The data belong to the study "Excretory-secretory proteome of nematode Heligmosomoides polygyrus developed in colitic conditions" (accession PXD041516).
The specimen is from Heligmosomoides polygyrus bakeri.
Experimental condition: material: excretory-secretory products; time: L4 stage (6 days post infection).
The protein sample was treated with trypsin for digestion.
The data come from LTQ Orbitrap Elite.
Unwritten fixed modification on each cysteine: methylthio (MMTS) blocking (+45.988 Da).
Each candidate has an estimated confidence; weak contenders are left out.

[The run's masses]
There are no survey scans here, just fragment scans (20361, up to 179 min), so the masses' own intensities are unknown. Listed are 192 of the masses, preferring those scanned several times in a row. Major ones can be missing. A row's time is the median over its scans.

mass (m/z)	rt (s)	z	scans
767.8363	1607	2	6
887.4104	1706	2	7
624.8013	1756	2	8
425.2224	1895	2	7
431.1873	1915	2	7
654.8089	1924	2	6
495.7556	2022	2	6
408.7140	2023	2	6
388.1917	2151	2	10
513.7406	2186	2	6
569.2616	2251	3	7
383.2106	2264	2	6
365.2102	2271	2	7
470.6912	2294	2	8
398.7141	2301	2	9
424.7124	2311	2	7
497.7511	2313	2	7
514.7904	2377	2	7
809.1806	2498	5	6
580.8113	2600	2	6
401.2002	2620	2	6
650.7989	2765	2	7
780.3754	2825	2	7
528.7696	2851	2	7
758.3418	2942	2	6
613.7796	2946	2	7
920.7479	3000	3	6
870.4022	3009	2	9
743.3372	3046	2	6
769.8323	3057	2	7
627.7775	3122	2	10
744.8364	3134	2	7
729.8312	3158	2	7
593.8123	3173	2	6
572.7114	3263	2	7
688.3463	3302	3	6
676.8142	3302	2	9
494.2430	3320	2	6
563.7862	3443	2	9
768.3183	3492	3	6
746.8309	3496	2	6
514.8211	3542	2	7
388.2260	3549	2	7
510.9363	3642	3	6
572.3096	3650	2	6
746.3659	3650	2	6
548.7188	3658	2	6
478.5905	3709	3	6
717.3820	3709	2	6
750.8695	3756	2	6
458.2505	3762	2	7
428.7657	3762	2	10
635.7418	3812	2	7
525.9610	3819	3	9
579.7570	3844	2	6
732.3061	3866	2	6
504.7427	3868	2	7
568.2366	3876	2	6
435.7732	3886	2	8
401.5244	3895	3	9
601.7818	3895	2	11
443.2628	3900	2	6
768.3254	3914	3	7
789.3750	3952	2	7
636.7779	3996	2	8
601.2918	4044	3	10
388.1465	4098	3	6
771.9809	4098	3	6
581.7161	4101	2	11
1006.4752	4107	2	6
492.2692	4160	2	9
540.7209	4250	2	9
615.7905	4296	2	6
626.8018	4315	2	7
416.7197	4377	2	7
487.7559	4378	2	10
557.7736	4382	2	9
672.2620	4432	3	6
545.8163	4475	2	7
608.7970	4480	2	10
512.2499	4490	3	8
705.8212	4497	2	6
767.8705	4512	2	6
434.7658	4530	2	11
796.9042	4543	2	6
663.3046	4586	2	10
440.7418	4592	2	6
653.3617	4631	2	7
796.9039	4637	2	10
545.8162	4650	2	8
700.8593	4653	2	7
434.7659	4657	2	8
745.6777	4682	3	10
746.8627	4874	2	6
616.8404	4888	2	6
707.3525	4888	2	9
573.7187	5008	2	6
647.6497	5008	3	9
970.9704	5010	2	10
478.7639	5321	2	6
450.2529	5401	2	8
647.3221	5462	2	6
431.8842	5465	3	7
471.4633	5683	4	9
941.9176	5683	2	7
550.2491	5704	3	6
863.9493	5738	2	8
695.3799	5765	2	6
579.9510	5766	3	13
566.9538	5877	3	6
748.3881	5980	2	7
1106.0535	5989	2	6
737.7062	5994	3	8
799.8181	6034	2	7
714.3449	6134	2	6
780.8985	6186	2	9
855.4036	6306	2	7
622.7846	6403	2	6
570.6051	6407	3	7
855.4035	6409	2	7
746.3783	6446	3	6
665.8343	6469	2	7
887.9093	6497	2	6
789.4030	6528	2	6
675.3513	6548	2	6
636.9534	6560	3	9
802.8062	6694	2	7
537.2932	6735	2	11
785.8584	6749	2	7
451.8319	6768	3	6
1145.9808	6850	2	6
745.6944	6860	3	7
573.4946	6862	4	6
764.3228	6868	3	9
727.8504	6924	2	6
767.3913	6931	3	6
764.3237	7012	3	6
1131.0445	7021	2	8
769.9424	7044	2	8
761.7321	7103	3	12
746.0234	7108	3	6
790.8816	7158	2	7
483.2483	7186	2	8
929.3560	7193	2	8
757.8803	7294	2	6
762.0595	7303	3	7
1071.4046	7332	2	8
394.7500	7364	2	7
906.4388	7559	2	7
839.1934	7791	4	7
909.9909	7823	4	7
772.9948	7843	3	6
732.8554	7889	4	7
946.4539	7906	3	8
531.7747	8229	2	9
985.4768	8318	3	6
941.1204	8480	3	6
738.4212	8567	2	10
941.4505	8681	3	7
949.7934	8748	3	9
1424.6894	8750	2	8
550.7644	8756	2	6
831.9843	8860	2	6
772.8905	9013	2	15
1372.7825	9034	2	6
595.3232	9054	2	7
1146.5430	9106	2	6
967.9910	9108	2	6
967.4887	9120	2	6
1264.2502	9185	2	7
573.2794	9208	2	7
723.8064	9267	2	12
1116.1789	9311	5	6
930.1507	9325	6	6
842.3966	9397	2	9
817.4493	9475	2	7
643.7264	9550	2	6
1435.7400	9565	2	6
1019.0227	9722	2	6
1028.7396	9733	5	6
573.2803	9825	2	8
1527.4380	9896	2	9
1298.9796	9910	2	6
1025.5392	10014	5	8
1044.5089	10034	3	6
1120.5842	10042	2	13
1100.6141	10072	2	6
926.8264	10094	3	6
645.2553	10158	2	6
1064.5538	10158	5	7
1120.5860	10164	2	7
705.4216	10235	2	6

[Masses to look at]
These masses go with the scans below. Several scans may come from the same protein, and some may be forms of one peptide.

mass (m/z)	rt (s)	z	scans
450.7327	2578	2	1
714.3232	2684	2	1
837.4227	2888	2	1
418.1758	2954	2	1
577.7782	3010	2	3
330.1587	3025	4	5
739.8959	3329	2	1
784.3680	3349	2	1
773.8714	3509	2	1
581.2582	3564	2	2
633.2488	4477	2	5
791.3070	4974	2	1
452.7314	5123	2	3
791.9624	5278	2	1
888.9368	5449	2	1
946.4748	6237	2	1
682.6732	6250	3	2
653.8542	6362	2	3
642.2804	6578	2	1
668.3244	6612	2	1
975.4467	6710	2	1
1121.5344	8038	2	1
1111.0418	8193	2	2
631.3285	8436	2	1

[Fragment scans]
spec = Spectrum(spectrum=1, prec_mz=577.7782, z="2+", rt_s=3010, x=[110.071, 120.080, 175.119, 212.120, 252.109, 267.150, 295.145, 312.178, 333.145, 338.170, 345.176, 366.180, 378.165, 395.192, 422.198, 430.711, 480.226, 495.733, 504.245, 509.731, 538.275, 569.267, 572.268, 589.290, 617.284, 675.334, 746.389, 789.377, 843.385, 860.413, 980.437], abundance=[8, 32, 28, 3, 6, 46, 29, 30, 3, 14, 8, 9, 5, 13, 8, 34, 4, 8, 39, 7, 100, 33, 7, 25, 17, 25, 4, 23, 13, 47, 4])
Fragment assignments: y1 +R 175.119, y2 +H 312.178, y4 +PE 538.275, y5 +H 675.334, y5^2+ 338.170, y6 +N 789.377, y6^2+ 395.192, y7 +A 860.413, y7^2+ 430.711, y8^2+ +F 504.245, b2 +FF 295.145, b3 +A 366.180, b4 +N 480.226, b5 +H 617.284, b7 +PE 843.385, b7^2+ 422.198, b8 +H 980.437, y8-NH3^2+ 495.733, a2 267.150, a5 589.290, precursor-NH3^2+ 569.267, int NH 252.109, imm. H 110.071, imm. F 120.080
Putative peptide: FFANHPEHR
Probability correct: 0.99

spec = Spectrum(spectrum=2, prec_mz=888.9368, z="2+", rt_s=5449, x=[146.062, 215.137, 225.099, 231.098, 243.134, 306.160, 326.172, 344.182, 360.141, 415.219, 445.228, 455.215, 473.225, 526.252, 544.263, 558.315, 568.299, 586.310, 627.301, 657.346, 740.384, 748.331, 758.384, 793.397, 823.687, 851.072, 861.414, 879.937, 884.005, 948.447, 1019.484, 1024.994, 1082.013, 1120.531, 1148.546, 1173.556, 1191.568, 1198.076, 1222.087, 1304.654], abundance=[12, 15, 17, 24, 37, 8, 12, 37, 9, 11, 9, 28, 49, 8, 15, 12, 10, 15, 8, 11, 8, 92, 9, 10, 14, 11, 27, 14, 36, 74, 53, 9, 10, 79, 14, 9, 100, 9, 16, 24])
Fragment assignments: y2 +MR 306.160, y6 748.331, y7 +L 861.414, y8 +S 948.447, y9 +A 1019.484, y10 +T 1120.531, y11 +A 1191.568, y12 +I 1304.654, b2 +LE 243.134, b3 +T 344.182, b4 +E 473.225, b5 +I 586.310, b6 +A 657.346, y11-H2O 1173.556, b3-H2O 326.172, b4-H2O 455.215, b5-H2O 568.299, b7-H2O 740.384, a2 215.137, a4 445.228, a5 558.315, precursor-H2O^2+ 879.937, int ET 231.098, int ETE 360.141, int TEIA 415.219
Putative peptide: LETEIATASLPESEMR
Probability correct: 0.99

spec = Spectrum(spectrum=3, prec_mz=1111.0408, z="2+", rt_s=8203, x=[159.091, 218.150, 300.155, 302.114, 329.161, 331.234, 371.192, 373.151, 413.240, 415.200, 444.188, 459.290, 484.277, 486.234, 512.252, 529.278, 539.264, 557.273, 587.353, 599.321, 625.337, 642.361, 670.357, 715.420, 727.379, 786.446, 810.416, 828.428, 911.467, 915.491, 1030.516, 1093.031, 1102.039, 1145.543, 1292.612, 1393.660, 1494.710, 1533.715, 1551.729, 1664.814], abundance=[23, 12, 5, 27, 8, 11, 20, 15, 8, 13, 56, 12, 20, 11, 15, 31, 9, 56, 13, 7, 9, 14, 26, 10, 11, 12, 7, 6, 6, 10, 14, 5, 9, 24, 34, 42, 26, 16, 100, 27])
Fragment assignments: y2 +AK 218.150, y3 +L 331.234, y4 +Q 459.290, y5 +Q 587.353, y7 +AQ 786.446, y8 +E 915.491, y9 +D 1030.516, y10 +N[Deamidated] 1145.543, y11 +F 1292.612, y12 +T 1393.660, y13 +T 1494.710, y14 +G 1551.729, y15 +L 1664.814, b3 +AAW 329.161, b4 +D 444.188, b5 +L 557.273, b6 +L 670.357, b7 +G 727.379, b8 +T 828.428, y14-H2O 1533.715, b5-H2O 539.264, b8-H2O 810.416, b9-H2O 911.467, a5 529.278, a6 642.361, precursor-H2O^2+ 1102.039, int WD 302.114, int AWD 373.151, int WDL 415.200, int AWDL 486.234, imm. W 159.091
Putative peptide: AAWDLLGTTFN[Deamidated]DEAQQQLAK
Probability correct: 0.99

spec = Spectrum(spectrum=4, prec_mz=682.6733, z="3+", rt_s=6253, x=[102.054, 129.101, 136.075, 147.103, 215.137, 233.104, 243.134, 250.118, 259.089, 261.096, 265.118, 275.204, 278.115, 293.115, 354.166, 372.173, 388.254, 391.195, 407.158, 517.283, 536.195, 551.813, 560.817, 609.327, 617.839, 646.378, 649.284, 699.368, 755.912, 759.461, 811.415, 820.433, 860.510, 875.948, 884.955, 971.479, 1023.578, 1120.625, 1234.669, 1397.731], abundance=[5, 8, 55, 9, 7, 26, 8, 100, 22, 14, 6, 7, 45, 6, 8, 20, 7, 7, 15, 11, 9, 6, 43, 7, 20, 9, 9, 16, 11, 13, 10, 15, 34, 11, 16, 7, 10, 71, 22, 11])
Fragment assignments: y5 646.378, y6 +L 759.461, y7 +T 860.510, y8 +Y 1023.578, y9 +P 1120.625, y9^2+ 560.817, y10 +N 1234.669, y10^2+ 617.839, y11 +Y 1397.731, y11^2+ 699.368, y12^2+ +L 755.912, y13^2+ +E 820.433, y14^2+ +E 884.955, b2 +NY 278.115, b3 +E 407.158, b4 +E 536.195, b5 +L 649.284, y1-H2O 129.101, y9-H2O^2+ 551.813, y10-NH3^2+ 609.327, y14-H2O^2+ 875.948, a2 250.118, int TL 215.137, int EL 243.134, int YT 265.118, int YE 293.115, int LYN 391.195, imm. E 102.054, imm. Y 136.075
Putative peptide: NYEELYNPYTLEELKK
Probability correct: 0.99

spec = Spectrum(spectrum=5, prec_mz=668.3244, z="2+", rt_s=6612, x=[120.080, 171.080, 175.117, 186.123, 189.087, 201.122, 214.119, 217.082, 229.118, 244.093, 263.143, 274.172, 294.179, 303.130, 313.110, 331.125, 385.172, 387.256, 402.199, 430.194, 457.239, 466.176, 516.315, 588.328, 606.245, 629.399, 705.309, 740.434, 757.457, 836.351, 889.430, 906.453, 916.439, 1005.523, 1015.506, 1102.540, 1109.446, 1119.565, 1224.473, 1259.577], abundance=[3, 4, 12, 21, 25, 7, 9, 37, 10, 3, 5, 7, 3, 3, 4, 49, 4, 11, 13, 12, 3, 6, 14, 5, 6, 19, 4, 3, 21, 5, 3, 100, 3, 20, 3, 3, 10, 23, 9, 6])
Fragment assignments: y1 +R 175.117, y4 +ELV 516.315, y5 +L 629.399, y6 +Q 757.457, y7 +C 906.453, y8 +V 1005.523, y9 +N 1119.565, b2 +SE 217.082, b3 +N 331.125, b4 +V 430.194, y6-NH3 740.434, y7-NH3 889.430, y9-NH3 1102.540, a2 189.087, a3 303.130, a4 402.199, int NV-CO 186.123, int NV 214.119, int EN 244.093
Putative peptide: SENVCQLELVR
Probability correct: 0.99

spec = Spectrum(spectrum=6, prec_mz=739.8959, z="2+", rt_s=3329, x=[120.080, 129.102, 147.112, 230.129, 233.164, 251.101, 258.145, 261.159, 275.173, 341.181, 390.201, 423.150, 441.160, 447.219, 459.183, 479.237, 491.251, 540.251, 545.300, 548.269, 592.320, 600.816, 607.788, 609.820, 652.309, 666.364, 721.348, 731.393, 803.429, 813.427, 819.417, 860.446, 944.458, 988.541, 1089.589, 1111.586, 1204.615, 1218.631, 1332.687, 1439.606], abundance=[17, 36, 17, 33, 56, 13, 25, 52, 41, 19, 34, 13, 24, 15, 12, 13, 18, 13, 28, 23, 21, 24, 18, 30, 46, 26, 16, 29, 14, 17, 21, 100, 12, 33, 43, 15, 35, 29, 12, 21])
Fragment assignments: y1 +K 147.112, y2 +Q 275.173, y4 +GD 447.219, y5 +T 548.269, y8 +AAL 803.429, y9 +G 860.446, y10 +K 988.541, y12 +ET 1218.631, y12^2+ 609.820, y13^2+ +L 666.364, b2 +FL 261.159, b3 +E 390.201, b4 +T 491.251, b11 1089.589, b11^2+ 545.300, b12 +D 1204.615, b13 +Q 1332.687, y1-H2O 129.102, y2-NH3 258.145, y12-H2O^2+ 600.816, a2 233.164, imm. F 120.080
Putative peptide: FLETKGAALTGDQK
Probability correct: 0.99

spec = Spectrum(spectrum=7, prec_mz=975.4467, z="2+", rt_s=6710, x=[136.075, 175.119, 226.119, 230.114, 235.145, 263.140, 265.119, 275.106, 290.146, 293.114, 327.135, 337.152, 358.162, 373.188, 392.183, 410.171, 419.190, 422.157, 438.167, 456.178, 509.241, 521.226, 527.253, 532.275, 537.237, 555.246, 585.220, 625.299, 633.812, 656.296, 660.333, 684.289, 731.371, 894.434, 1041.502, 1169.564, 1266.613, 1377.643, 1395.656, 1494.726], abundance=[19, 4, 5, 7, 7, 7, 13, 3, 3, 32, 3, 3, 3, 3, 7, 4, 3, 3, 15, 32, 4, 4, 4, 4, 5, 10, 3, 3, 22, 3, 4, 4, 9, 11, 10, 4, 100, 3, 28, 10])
Fragment assignments: y1 +R 175.119, y2 +D 290.146, y3 +E 419.190, y4 +L 532.275, y5 +Q 660.333, y6 +A 731.371, y7 +Y 894.434, y8 +F 1041.502, y9 +Q 1169.564, y10 +P 1266.613, y10^2+ 633.812, y11 +E 1395.656, y12 +V 1494.726, b2 +EY 293.114, b3 +Y 456.178, b4 +V 555.246, b5 +E 684.289, y10-NH3^2+ 625.299, y11-H2O 1377.643, b2-H2O 275.106, b3-H2O 438.167, b4-H2O 537.237, a2 265.119, a4 527.253, a5 656.296, int PQ 226.119, int YV-CO 235.145, int YV 263.140, int YY 327.135, int LED 358.162, int PQF 373.188, int YVE 392.183, imm. Y 136.075
Putative peptide: EYYVEPQFYAQLEDR
Probability correct: 0.99

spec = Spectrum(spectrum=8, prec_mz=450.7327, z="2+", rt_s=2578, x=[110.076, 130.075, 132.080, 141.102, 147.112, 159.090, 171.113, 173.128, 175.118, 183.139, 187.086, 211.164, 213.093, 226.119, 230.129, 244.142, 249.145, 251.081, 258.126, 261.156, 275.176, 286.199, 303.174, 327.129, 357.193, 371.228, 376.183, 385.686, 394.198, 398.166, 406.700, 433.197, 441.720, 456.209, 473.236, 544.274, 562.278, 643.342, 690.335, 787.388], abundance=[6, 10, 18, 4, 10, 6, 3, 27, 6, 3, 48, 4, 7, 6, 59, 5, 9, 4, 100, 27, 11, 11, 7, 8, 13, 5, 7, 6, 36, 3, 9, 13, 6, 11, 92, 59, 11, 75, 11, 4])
Fragment assignments: y1 +K 147.112, y2 +N 261.156, y3 +D 376.183, y4 +P 473.236, y5 +A 544.274, y6 +V 643.342, b2 +AW 258.126, b3 +V 357.193, y4-NH3 456.209, y7-NH3^2+ 406.700, a2 230.129, int VA 171.113, int PDN 327.129, int APDN 398.166, imm. W 159.090
Putative peptide: AWVAPDNK
Probability correct: 0.99

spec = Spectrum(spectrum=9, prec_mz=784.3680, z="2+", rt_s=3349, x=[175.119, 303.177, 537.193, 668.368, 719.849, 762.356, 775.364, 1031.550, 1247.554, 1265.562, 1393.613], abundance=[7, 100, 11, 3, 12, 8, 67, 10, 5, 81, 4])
Fragment assignments: y1 +R 175.119, y2 +Q 303.177, y9 1031.550, b5 537.193, b12 1265.562, b13 +Q 1393.613, b12-H2O 1247.554, precursor-H2O^2+ 775.364
Putative peptide: EAAQDIQLGTTDQR and a sodium ion in place of a proton (+21.982 Da), position not fixed by the fragments
Probability correct: 0.35

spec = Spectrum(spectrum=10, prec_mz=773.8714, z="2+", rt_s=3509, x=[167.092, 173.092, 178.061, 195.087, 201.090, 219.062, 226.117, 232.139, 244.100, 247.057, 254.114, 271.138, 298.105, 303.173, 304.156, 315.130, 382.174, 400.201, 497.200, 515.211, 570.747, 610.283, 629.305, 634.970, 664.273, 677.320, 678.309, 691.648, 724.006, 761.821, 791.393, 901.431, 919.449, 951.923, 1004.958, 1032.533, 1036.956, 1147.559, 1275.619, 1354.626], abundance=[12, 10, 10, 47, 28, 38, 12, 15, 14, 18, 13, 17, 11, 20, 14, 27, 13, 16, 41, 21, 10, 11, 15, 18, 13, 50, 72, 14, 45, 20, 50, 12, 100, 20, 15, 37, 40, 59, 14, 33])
Fragment assignments: y6 678.309, y7 +L 791.393, y8 +Q 919.449, y9 +I 1032.533, y10 +D 1147.559, y11 +Q 1275.619, b2 +EA 201.090, b5 +AQD 515.211, y8-H2O 901.431, y11-H2O^2+ 629.305, b3-H2O 254.114, b4-H2O 382.174, b5-H2O 497.200, b6-H2O 610.283, a2 173.092, int AQD 315.130
Putative peptide: EAAQDIQLGTTDQ[Deamidated]R
Probability correct: 0.85

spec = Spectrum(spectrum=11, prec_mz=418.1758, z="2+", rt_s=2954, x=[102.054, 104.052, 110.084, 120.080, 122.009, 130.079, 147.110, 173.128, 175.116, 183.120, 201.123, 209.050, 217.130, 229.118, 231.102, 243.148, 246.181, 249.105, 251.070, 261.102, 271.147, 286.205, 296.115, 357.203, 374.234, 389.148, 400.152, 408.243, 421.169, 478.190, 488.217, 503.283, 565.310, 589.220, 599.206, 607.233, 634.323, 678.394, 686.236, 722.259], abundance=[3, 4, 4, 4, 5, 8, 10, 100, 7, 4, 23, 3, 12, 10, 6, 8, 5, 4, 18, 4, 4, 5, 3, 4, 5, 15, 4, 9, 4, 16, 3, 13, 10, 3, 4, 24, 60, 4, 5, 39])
Fragment assignments: y3 +PCR 421.169, y4 +G 478.190, y5 +E 607.233, y6 +D 722.259, b2 +ID 229.118, y5-H2O 589.220, a2 201.123, imm. E 102.054
Putative peptide: IDEGPCR
Probability correct: 0.99

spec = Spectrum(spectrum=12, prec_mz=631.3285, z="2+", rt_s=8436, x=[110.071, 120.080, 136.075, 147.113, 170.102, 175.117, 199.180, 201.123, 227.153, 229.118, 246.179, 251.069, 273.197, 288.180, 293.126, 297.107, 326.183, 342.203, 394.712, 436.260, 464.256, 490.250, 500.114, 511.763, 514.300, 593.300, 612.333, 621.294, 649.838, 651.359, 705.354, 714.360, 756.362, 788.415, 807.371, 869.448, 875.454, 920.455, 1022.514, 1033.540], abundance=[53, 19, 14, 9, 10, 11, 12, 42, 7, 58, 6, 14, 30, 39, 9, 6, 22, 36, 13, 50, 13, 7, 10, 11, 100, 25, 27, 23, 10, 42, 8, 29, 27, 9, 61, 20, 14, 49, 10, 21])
Fragment assignments: y1 +K 147.113, y2 +V 246.179, y4 +DE 490.250, y5 +M 621.294, y6 +W 807.371, y7 +L 920.455, y8 +L 1033.540, b2 +DL 229.118, b3 +L 342.203, a2 201.123
Putative peptide: DLLLWMDEVK
Probability correct: 0.99

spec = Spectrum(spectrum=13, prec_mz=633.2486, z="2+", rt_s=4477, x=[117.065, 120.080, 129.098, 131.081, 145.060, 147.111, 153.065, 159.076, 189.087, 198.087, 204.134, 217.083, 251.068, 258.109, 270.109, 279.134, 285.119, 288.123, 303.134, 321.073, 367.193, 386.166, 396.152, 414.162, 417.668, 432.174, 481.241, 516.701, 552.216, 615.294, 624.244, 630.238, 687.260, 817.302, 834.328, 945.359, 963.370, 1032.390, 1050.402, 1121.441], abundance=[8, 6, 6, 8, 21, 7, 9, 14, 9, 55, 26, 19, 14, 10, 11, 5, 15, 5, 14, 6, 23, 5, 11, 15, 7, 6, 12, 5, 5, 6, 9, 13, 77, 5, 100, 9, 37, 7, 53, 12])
Fragment assignments: y1 +K 147.111, y2 +G 204.134, y4 +NY 481.241, y5 +C 630.238, y6 +G 687.260, y7 +F 834.328, y7^2+ 417.668, y8 +E 963.370, y9 +S 1050.402, y10 +A 1121.441, b2 +GS 145.060, b4 +AS 303.134, b5 +E 432.174, y7-NH3 817.302, y8-H2O 945.359, y9-H2O 1032.390, y9-H2O^2+ 516.701, y10-H2O^2+ 552.216, b3-H2O 198.087, b4-H2O 285.119, b5-H2O 414.162, a2 117.065, precursor-H2O^2+ 624.244, int SA-CO 131.081, int SA 159.076, int SE-CO 189.087, int SE 217.083, imm. F 120.080
Putative peptide: GSASEFGCNYGK
Probability correct: 0.99

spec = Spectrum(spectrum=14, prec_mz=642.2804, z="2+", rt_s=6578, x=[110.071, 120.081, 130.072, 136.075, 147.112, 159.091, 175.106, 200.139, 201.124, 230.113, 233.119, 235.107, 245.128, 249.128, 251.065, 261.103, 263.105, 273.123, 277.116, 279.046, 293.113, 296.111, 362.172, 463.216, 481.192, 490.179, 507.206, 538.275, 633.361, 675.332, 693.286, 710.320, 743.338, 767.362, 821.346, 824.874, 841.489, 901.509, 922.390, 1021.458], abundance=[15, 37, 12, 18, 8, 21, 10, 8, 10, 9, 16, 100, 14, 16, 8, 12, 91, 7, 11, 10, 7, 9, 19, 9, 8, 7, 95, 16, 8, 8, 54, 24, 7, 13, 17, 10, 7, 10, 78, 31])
Fragment assignments: y1 +K 147.112, y2 +C 296.111, y4 +PN 507.206, y5 +W 693.286, y6 +Q 821.346, y7 +T 922.390, y8 +V 1021.458, b2 +DF 263.105, b3 +V 362.172, b4 +T 463.216, y4-NH3 490.179, a2 235.107, int VT 201.124, int TQ 230.113, imm. F 120.081, imm. W 159.091
Putative peptide: DFVTQWPNCK
Probability correct: 0.99

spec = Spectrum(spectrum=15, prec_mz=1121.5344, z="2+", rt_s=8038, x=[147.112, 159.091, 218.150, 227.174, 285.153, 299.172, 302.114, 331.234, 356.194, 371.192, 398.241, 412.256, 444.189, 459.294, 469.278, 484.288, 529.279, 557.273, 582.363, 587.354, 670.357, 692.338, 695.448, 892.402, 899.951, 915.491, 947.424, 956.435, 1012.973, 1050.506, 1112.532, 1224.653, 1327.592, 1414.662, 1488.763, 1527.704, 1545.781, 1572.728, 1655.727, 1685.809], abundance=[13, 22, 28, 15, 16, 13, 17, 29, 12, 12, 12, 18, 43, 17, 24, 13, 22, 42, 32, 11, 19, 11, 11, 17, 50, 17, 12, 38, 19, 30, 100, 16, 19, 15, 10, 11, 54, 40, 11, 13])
Compared with scan 3, the neutral mass is about 20.99 Da heavier. The peaks in common include that scan's b4, b5, b6, y2, y3, y4, y5 and y8. Moved by the same mass: scan 3's y12 to 1414.662, y14 to 1572.728, y15 to 1685.809.
Fragment assignments: y1 +K 147.112, y2 +A 218.150, y3 +L 331.234, y4 +Q 459.294, y5 +Q 587.354, y8 +EAQ 915.491, y12 1414.662, y14 +GT 1572.728, y15 +L 1685.809, y16^2+ +L 899.951, y18^2+ +WD 1050.506, b4 444.189, b5 +L 557.273, b6 +L 670.357, b12 1327.592, b15 +EAQ 1655.727, a5 529.279, precursor-H2O^2+ 1112.532, int LL 227.174, int WD 302.114, imm. W 159.091
Putative peptide: AAWDLLGTTFNDEAQQQLAK + a sodium ion in place of a proton (+21.982 Da) (site open)
Probability correct: 0.90

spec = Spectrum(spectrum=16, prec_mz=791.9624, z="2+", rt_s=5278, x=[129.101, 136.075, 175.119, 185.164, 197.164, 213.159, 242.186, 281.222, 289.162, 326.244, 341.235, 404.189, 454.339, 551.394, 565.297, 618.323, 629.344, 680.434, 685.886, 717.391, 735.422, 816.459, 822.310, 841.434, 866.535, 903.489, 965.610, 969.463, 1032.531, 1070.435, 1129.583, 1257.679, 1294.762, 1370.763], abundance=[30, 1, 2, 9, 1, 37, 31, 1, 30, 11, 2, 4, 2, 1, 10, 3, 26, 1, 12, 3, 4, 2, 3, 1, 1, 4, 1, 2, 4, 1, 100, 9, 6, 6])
Fragment assignments: y1 +R 175.119, y2 +N 289.162, y3 +N[Deamidated] 404.189, y5 +TL 618.323, y6 +V 717.391, y7 +V 816.459, y8 +S 903.489, y9 +E 1032.531, y10 +P 1129.583, y10^2+ 565.297, y11 +K 1257.679, y11^2+ 629.344, y12 +I 1370.763, y12^2+ 685.886, y13^2+ +V 735.422, b2 +IV 213.159, b3 +I 326.244, b4 +K 454.339, b5 +P 551.394, b6 +E 680.434, b8 +SV 866.535, b9 +V 965.610, b12 +TLN[Deamidated] 1294.762, a2 185.164, int IK 242.186
Putative peptide: IVIKPESVVTLN[Deamidated]NR
Probability correct: 0.99

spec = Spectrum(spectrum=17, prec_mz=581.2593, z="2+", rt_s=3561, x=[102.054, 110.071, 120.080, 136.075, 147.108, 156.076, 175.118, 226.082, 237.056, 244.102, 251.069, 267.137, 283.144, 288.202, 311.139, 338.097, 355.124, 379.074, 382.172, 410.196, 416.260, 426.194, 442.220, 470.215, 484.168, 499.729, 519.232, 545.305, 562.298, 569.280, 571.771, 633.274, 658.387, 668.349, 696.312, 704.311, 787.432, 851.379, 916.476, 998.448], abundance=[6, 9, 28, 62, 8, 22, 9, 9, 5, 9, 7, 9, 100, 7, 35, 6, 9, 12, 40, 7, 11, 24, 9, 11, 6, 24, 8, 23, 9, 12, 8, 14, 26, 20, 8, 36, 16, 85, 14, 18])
Fragment assignments: y1 +H 156.076, y3 +PE 382.172, y4 +H 519.232, y5 +N 633.274, y6 +A 704.311, y7 +F 851.379, y7^2+ 426.194, y8 +F 998.448, y8^2+ 499.729, b2 +YF 311.139, a2 283.144, int FANH 470.215, imm. E 102.054, imm. H 110.071, imm. F 120.080, imm. Y 136.075
Putative peptide: YFFANHPEH
Probability correct: 0.99

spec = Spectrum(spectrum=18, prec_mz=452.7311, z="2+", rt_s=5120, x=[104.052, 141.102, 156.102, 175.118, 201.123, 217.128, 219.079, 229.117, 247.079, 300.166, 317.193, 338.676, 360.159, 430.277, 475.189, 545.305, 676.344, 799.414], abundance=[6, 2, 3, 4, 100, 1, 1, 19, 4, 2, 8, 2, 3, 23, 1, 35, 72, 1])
Fragment assignments: y1 +R 175.118, y3 +AA 317.193, y4 +L 430.277, y5 +D 545.305, y6 +M 676.344, y6^2+ 338.676, b2 +DI 229.117, b3 +M 360.159, b4 +D 475.189, y3-NH3 300.166, a2 201.123, imm. M 104.052
Putative peptide: DIMDLAAR
Probability correct: 0.99

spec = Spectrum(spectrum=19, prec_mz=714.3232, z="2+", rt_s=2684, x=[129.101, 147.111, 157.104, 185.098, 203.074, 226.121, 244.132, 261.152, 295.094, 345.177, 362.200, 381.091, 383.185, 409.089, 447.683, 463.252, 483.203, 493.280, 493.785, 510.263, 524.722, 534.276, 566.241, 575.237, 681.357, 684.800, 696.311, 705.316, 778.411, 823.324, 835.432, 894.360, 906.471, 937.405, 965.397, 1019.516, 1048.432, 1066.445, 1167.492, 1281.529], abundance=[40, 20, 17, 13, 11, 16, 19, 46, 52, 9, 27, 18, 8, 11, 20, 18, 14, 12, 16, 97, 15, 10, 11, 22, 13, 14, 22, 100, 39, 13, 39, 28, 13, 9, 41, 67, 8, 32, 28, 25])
Fragment assignments: y1 +K 147.111, y2 +N 261.152, y3 +T 362.200, y4 +T 463.252, b7 823.324, b8 +A 894.360, b8^2+ 447.683, b9 +A 965.397, b9^2+ 483.203, b10 +T 1066.445, b11 +T 1167.492, b12 +N 1281.529, y1-H2O 129.101, y2-NH3 244.132, y3-NH3 345.177, b10-H2O 1048.432, b10-H2O^2+ 524.722, b11-H2O^2+ 575.237, a9 937.405, precursor-H2O^2+ 705.316
Putative peptide: RPEYGCAAATTNK
Probability correct: 0.99

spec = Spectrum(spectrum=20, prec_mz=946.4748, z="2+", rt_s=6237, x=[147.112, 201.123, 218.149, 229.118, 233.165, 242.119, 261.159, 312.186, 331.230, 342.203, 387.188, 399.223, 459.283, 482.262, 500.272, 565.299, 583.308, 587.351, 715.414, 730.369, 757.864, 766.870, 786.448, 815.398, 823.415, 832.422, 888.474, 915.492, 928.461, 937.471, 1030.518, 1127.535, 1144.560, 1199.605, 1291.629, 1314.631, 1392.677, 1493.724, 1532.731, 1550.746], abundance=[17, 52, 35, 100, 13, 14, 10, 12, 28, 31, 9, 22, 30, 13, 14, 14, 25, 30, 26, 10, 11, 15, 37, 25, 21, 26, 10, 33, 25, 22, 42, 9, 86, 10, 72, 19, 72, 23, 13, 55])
Against scan 3, this peptide measures about 329.13 Da lighter. Recurring here: scan 3's y2, y5, y7, y8 and y9.
Fragment assignments: y1 +K 147.112, y2 +A 218.149, y5 +QQL 587.351, y6 +Q 715.414, y7 +A 786.448, y8 +E 915.492, y9 +D 1030.518, y10 +N 1144.560, y11 +F 1291.629, y12 +T 1392.677, y13 +T 1493.724, y14 +G 1550.746, y15^2+ +L 832.422, b2 +DL 229.118, b3 +L 342.203, b4 +G 399.223, b5 +T 500.272, y10-NH3 1127.535, y14-H2O 1532.731, y14-H2O^2+ 766.870, y15-H2O^2+ 823.415, b5-H2O 482.262, b6-H2O 583.308, a2 201.123, precursor-H2O^2+ 937.471
Putative peptide: DLLGTTFNDEAQQQLAK
Probability correct: 0.99

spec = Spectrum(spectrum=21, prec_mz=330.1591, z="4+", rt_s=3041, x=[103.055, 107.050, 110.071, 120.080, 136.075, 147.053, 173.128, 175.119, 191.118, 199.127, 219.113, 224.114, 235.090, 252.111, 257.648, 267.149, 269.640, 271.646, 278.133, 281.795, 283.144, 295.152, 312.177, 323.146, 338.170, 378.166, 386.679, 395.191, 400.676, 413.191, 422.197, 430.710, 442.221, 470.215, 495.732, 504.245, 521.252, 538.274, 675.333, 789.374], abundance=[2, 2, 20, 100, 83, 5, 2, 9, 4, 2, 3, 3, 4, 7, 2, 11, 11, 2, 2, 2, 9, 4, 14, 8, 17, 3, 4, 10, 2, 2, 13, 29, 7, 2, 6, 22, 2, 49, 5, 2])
Compared with scan 17, this peptide measures about 156.10 Da heavier. Shifted by that mass, divided by the ion's charge: that scan's y1 to 312.177 (y2 here), y3 to 538.274 (y4 here), y4 to 675.333 (y5 here), y5 to 789.374 (y6 here), y7^2+ to 504.245 (y8^2+ here).
Fragment assignments: y1 +R 175.119, y2 +H 312.177, y4 +PE 538.274, y4^2+ 269.640, y5 +H 675.333, y5^2+ 338.170, y6 +N 789.374, y6^2+ 395.191, y7^2+ +A 430.710, y8^2+ +F 504.245, y2-NH3 295.152, y4-NH3 521.252, y6-NH3^2+ 386.679, y7-NH3^2+ 422.197, y8-NH3^2+ 495.732, a2 283.144, int FA-CO 191.118, int FA 219.113, int NH-CO 224.114, int NH 252.111, int ANH 323.146, int FANH 470.215, imm. H 110.071, imm. F 120.080, imm. Y 136.075
Putative peptide: YFFANHPEHR
Probability correct: 0.99

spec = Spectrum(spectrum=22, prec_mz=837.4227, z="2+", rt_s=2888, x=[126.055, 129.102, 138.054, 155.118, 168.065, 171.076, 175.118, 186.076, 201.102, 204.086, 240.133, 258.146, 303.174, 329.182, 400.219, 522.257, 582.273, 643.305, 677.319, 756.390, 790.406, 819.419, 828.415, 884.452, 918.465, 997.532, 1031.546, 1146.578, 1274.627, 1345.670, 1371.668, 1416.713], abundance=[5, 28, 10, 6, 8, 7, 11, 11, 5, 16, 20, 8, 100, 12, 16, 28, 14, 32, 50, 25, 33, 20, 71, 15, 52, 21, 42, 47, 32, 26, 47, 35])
Fragment assignments: y1 +R 175.118, y2 +Q 303.174, y6 677.319, y7 +L 790.406, y8 +Q 918.465, y9 +I 1031.546, y10 +D 1146.578, y11 +Q 1274.627, y12 +A 1345.670, y13 +A 1416.713, b2 +KE 258.146, b3 +A 329.182, b4 +A 400.219, b6 +QD 643.305, b7 +I 756.390, b8 +Q 884.452, b9 +L 997.532, b13 1371.668, b2-H2O 240.133, precursor-H2O^2+ 828.415
Putative peptide: KEAAQDIQLGTTDQR
Probability correct: 0.99

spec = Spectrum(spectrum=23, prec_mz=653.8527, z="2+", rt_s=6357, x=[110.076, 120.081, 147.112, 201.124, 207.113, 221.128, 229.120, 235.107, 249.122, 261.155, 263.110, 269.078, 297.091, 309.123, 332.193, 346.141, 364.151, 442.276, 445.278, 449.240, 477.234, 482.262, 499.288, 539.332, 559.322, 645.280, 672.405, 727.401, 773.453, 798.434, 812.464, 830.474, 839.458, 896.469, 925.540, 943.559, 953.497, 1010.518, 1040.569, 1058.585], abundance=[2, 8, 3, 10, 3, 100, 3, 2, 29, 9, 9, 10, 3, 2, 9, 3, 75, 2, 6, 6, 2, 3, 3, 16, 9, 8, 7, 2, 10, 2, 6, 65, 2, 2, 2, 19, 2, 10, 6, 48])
Fragment assignments: y1 +K 147.112, y3 +NA 332.193, y4 +L 445.278, y5 +N 559.322, y6 +L 672.405, y7 +T 773.453, y8 +G 830.474, y9 +I 943.559, y10 +D 1058.585, b2 +TF 249.122, b3 +D 364.151, b4 +I 477.234, y2-NH3 201.124, y8-H2O 812.464, y9-H2O 925.540, y10-H2O 1040.569, b3-H2O 346.141, a2 221.128, a4 449.240, int DI 229.120, imm. F 120.081
Putative peptide: TFDIGTLNLNAK
Probability correct: 0.75

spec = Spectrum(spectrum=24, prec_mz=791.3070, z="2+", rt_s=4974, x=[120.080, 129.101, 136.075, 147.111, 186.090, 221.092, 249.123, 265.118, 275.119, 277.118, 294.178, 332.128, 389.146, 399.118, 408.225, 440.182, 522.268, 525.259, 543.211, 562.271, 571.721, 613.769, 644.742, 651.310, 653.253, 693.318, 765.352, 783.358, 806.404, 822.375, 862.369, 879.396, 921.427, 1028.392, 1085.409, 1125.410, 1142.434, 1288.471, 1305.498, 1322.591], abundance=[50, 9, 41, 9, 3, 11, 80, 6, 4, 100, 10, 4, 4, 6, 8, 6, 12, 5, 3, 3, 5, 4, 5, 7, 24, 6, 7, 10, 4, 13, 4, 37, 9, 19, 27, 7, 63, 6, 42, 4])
Fragment assignments: y1 +K 147.111, y2 +F 294.178, y3 +N 408.225, y4 +N 522.268, y5 +E 651.310, y6 +N 765.352, y7 +G 822.375, y8 +G 879.396, y9 +C 1028.392, y10 +G 1085.409, y10^2+ 543.211, y11 +G 1142.434, y11^2+ 571.721, y12 +Y 1305.498, y12^2+ 653.253, b2 +FE 277.118, b3 +Y 440.182, y1-H2O 129.101, y8-NH3 862.369, y11-NH3 1125.410, y12-NH3 1288.471, y12-NH3^2+ 644.742, a2 249.123, int YG 221.092, imm. F 120.080, imm. Y 136.075
Putative peptide: FEYGGCGGNENNFK
Probability correct: 0.99

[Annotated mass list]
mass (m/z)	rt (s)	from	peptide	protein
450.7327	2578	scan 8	AWVAPDNK	Peptidase_M13_N domain-containing protein (A0A3P7XJ53)
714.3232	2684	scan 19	RPEYGCAAATTNK	DNA-directed RNA polymerase (A0A183G2N6)
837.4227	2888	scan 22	KEAAQDIQLGTTDQR	DNA-directed RNA polymerase (A0A183G2N6)
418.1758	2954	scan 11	IDEGPCR	Kunitz/Bovine pancreatic trypsin inhibitor domain protein (A0A183G177)
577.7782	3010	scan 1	FFANHPEHR	GLOBIN domain-containing protein (A0A183GH14)
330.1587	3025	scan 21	YFFANHPEHR	GLOBIN domain-containing protein (A0A183GH14)
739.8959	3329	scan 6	FLETKGAALTGDQK	GLOBIN domain-containing protein (A0A183GH14)
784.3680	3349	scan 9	EAAQDIQLGTTDQR, carrying a sodium ion in place of a proton (+21.982 Da) at an undetermined site (only a guess)	DNA-directed RNA polymerase (A0A183G2N6), if the peptide is right
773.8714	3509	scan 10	EAAQDIQLGTTDQ[Deamidated]R	DNA-directed RNA polymerase (A0A183G2N6)
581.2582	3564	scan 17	YFFANHPEH	GLOBIN domain-containing protein (A0A183GH14)
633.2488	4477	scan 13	GSASEFGCNYGK	SCP domain-containing protein (A0A183GGP9)
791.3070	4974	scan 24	FEYGGCGGNENNFK	Kunitz/Bovine pancreatic trypsin inhibitor domain protein (A0A183G177)
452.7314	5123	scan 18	DIMDLAAR	SCP domain-containing protein (A0A183GGP9)
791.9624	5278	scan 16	IVIKPESVVTLN[Deamidated]NR	DNA-directed RNA polymerase (A0A183G2N6)
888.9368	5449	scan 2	LETEIATASLPESEMR	Peptidase_M13_N domain-containing protein (A0A3P7XJ53)
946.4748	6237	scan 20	DLLGTTFNDEAQQQLAK	GLOBIN domain-containing protein (A0A183GH14)
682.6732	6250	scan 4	NYEELYNPYTLEELKK	Peptidase_M13_N domain-containing protein (A0A3P7XJ53)
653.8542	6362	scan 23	TFDIGTLNLNAK (uncertain)	-
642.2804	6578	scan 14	DFVTQWPNCK	a variant or close relative of SCP domain-containing protein (A0A183GGP9)
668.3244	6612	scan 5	SENVCQLELVR	Kunitz/Bovine pancreatic trypsin inhibitor domain protein (A0A183G177)
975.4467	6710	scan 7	EYYVEPQFYAQLEDR	Peptidase_M13_N domain-containing protein (A0A3P7XJ53)
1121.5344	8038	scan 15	AAWDLLGTTFNDEAQQQLAK, carrying a sodium ion in place of a proton (+21.982 Da) at an undetermined site	GLOBIN domain-containing protein (A0A183GH14)
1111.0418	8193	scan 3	AAWDLLGTTFN[Deamidated]DEAQQQLAK	GLOBIN domain-containing protein (A0A183GH14)
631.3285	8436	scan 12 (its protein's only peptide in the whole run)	DLLLWMDEVK	PH domain-containing protein (A0A3P8AJC6) (rests on one peptide)

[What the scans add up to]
- Scans 1, 3, 6, 15, 17, 20 and 21: 6 peptides of GLOBIN domain-containing protein (HPBE_LOCUS21819, A0A183GH14). These scans cover residues 56-65 and 140-173 of its 179 residues.
- Scans 2, 4, 7 and 8: 4 peptides of Peptidase_M13_N domain-containing protein (HPBE_LOCUS7969, A0A3P7XJ53). These scans cover residues 213-220, 239-253 and 289-320 of its 531 residues.
- Scans 5, 11 and 24: 3 peptides of Kunitz/Bovine pancreatic trypsin inhibitor domain protein (HPBE_LOCUS14920, A0A183G177). These scans cover residues 17-27, 103-109 and 666-679 of its 701 residues.
- Scans 10, 16, 19 and 22: 4 peptides of DNA-directed RNA polymerase (HPBE_LOCUS15579, A0A183G2N6). These scans cover residues 50-78 and 121-133 of its 147 residues. Scan 9 may belong here too.
- Scans 13, 14 and 18: 3 peptides of SCP domain-containing protein (HPBE_LOCUS21667, A0A183GGP9) or of its close relatives.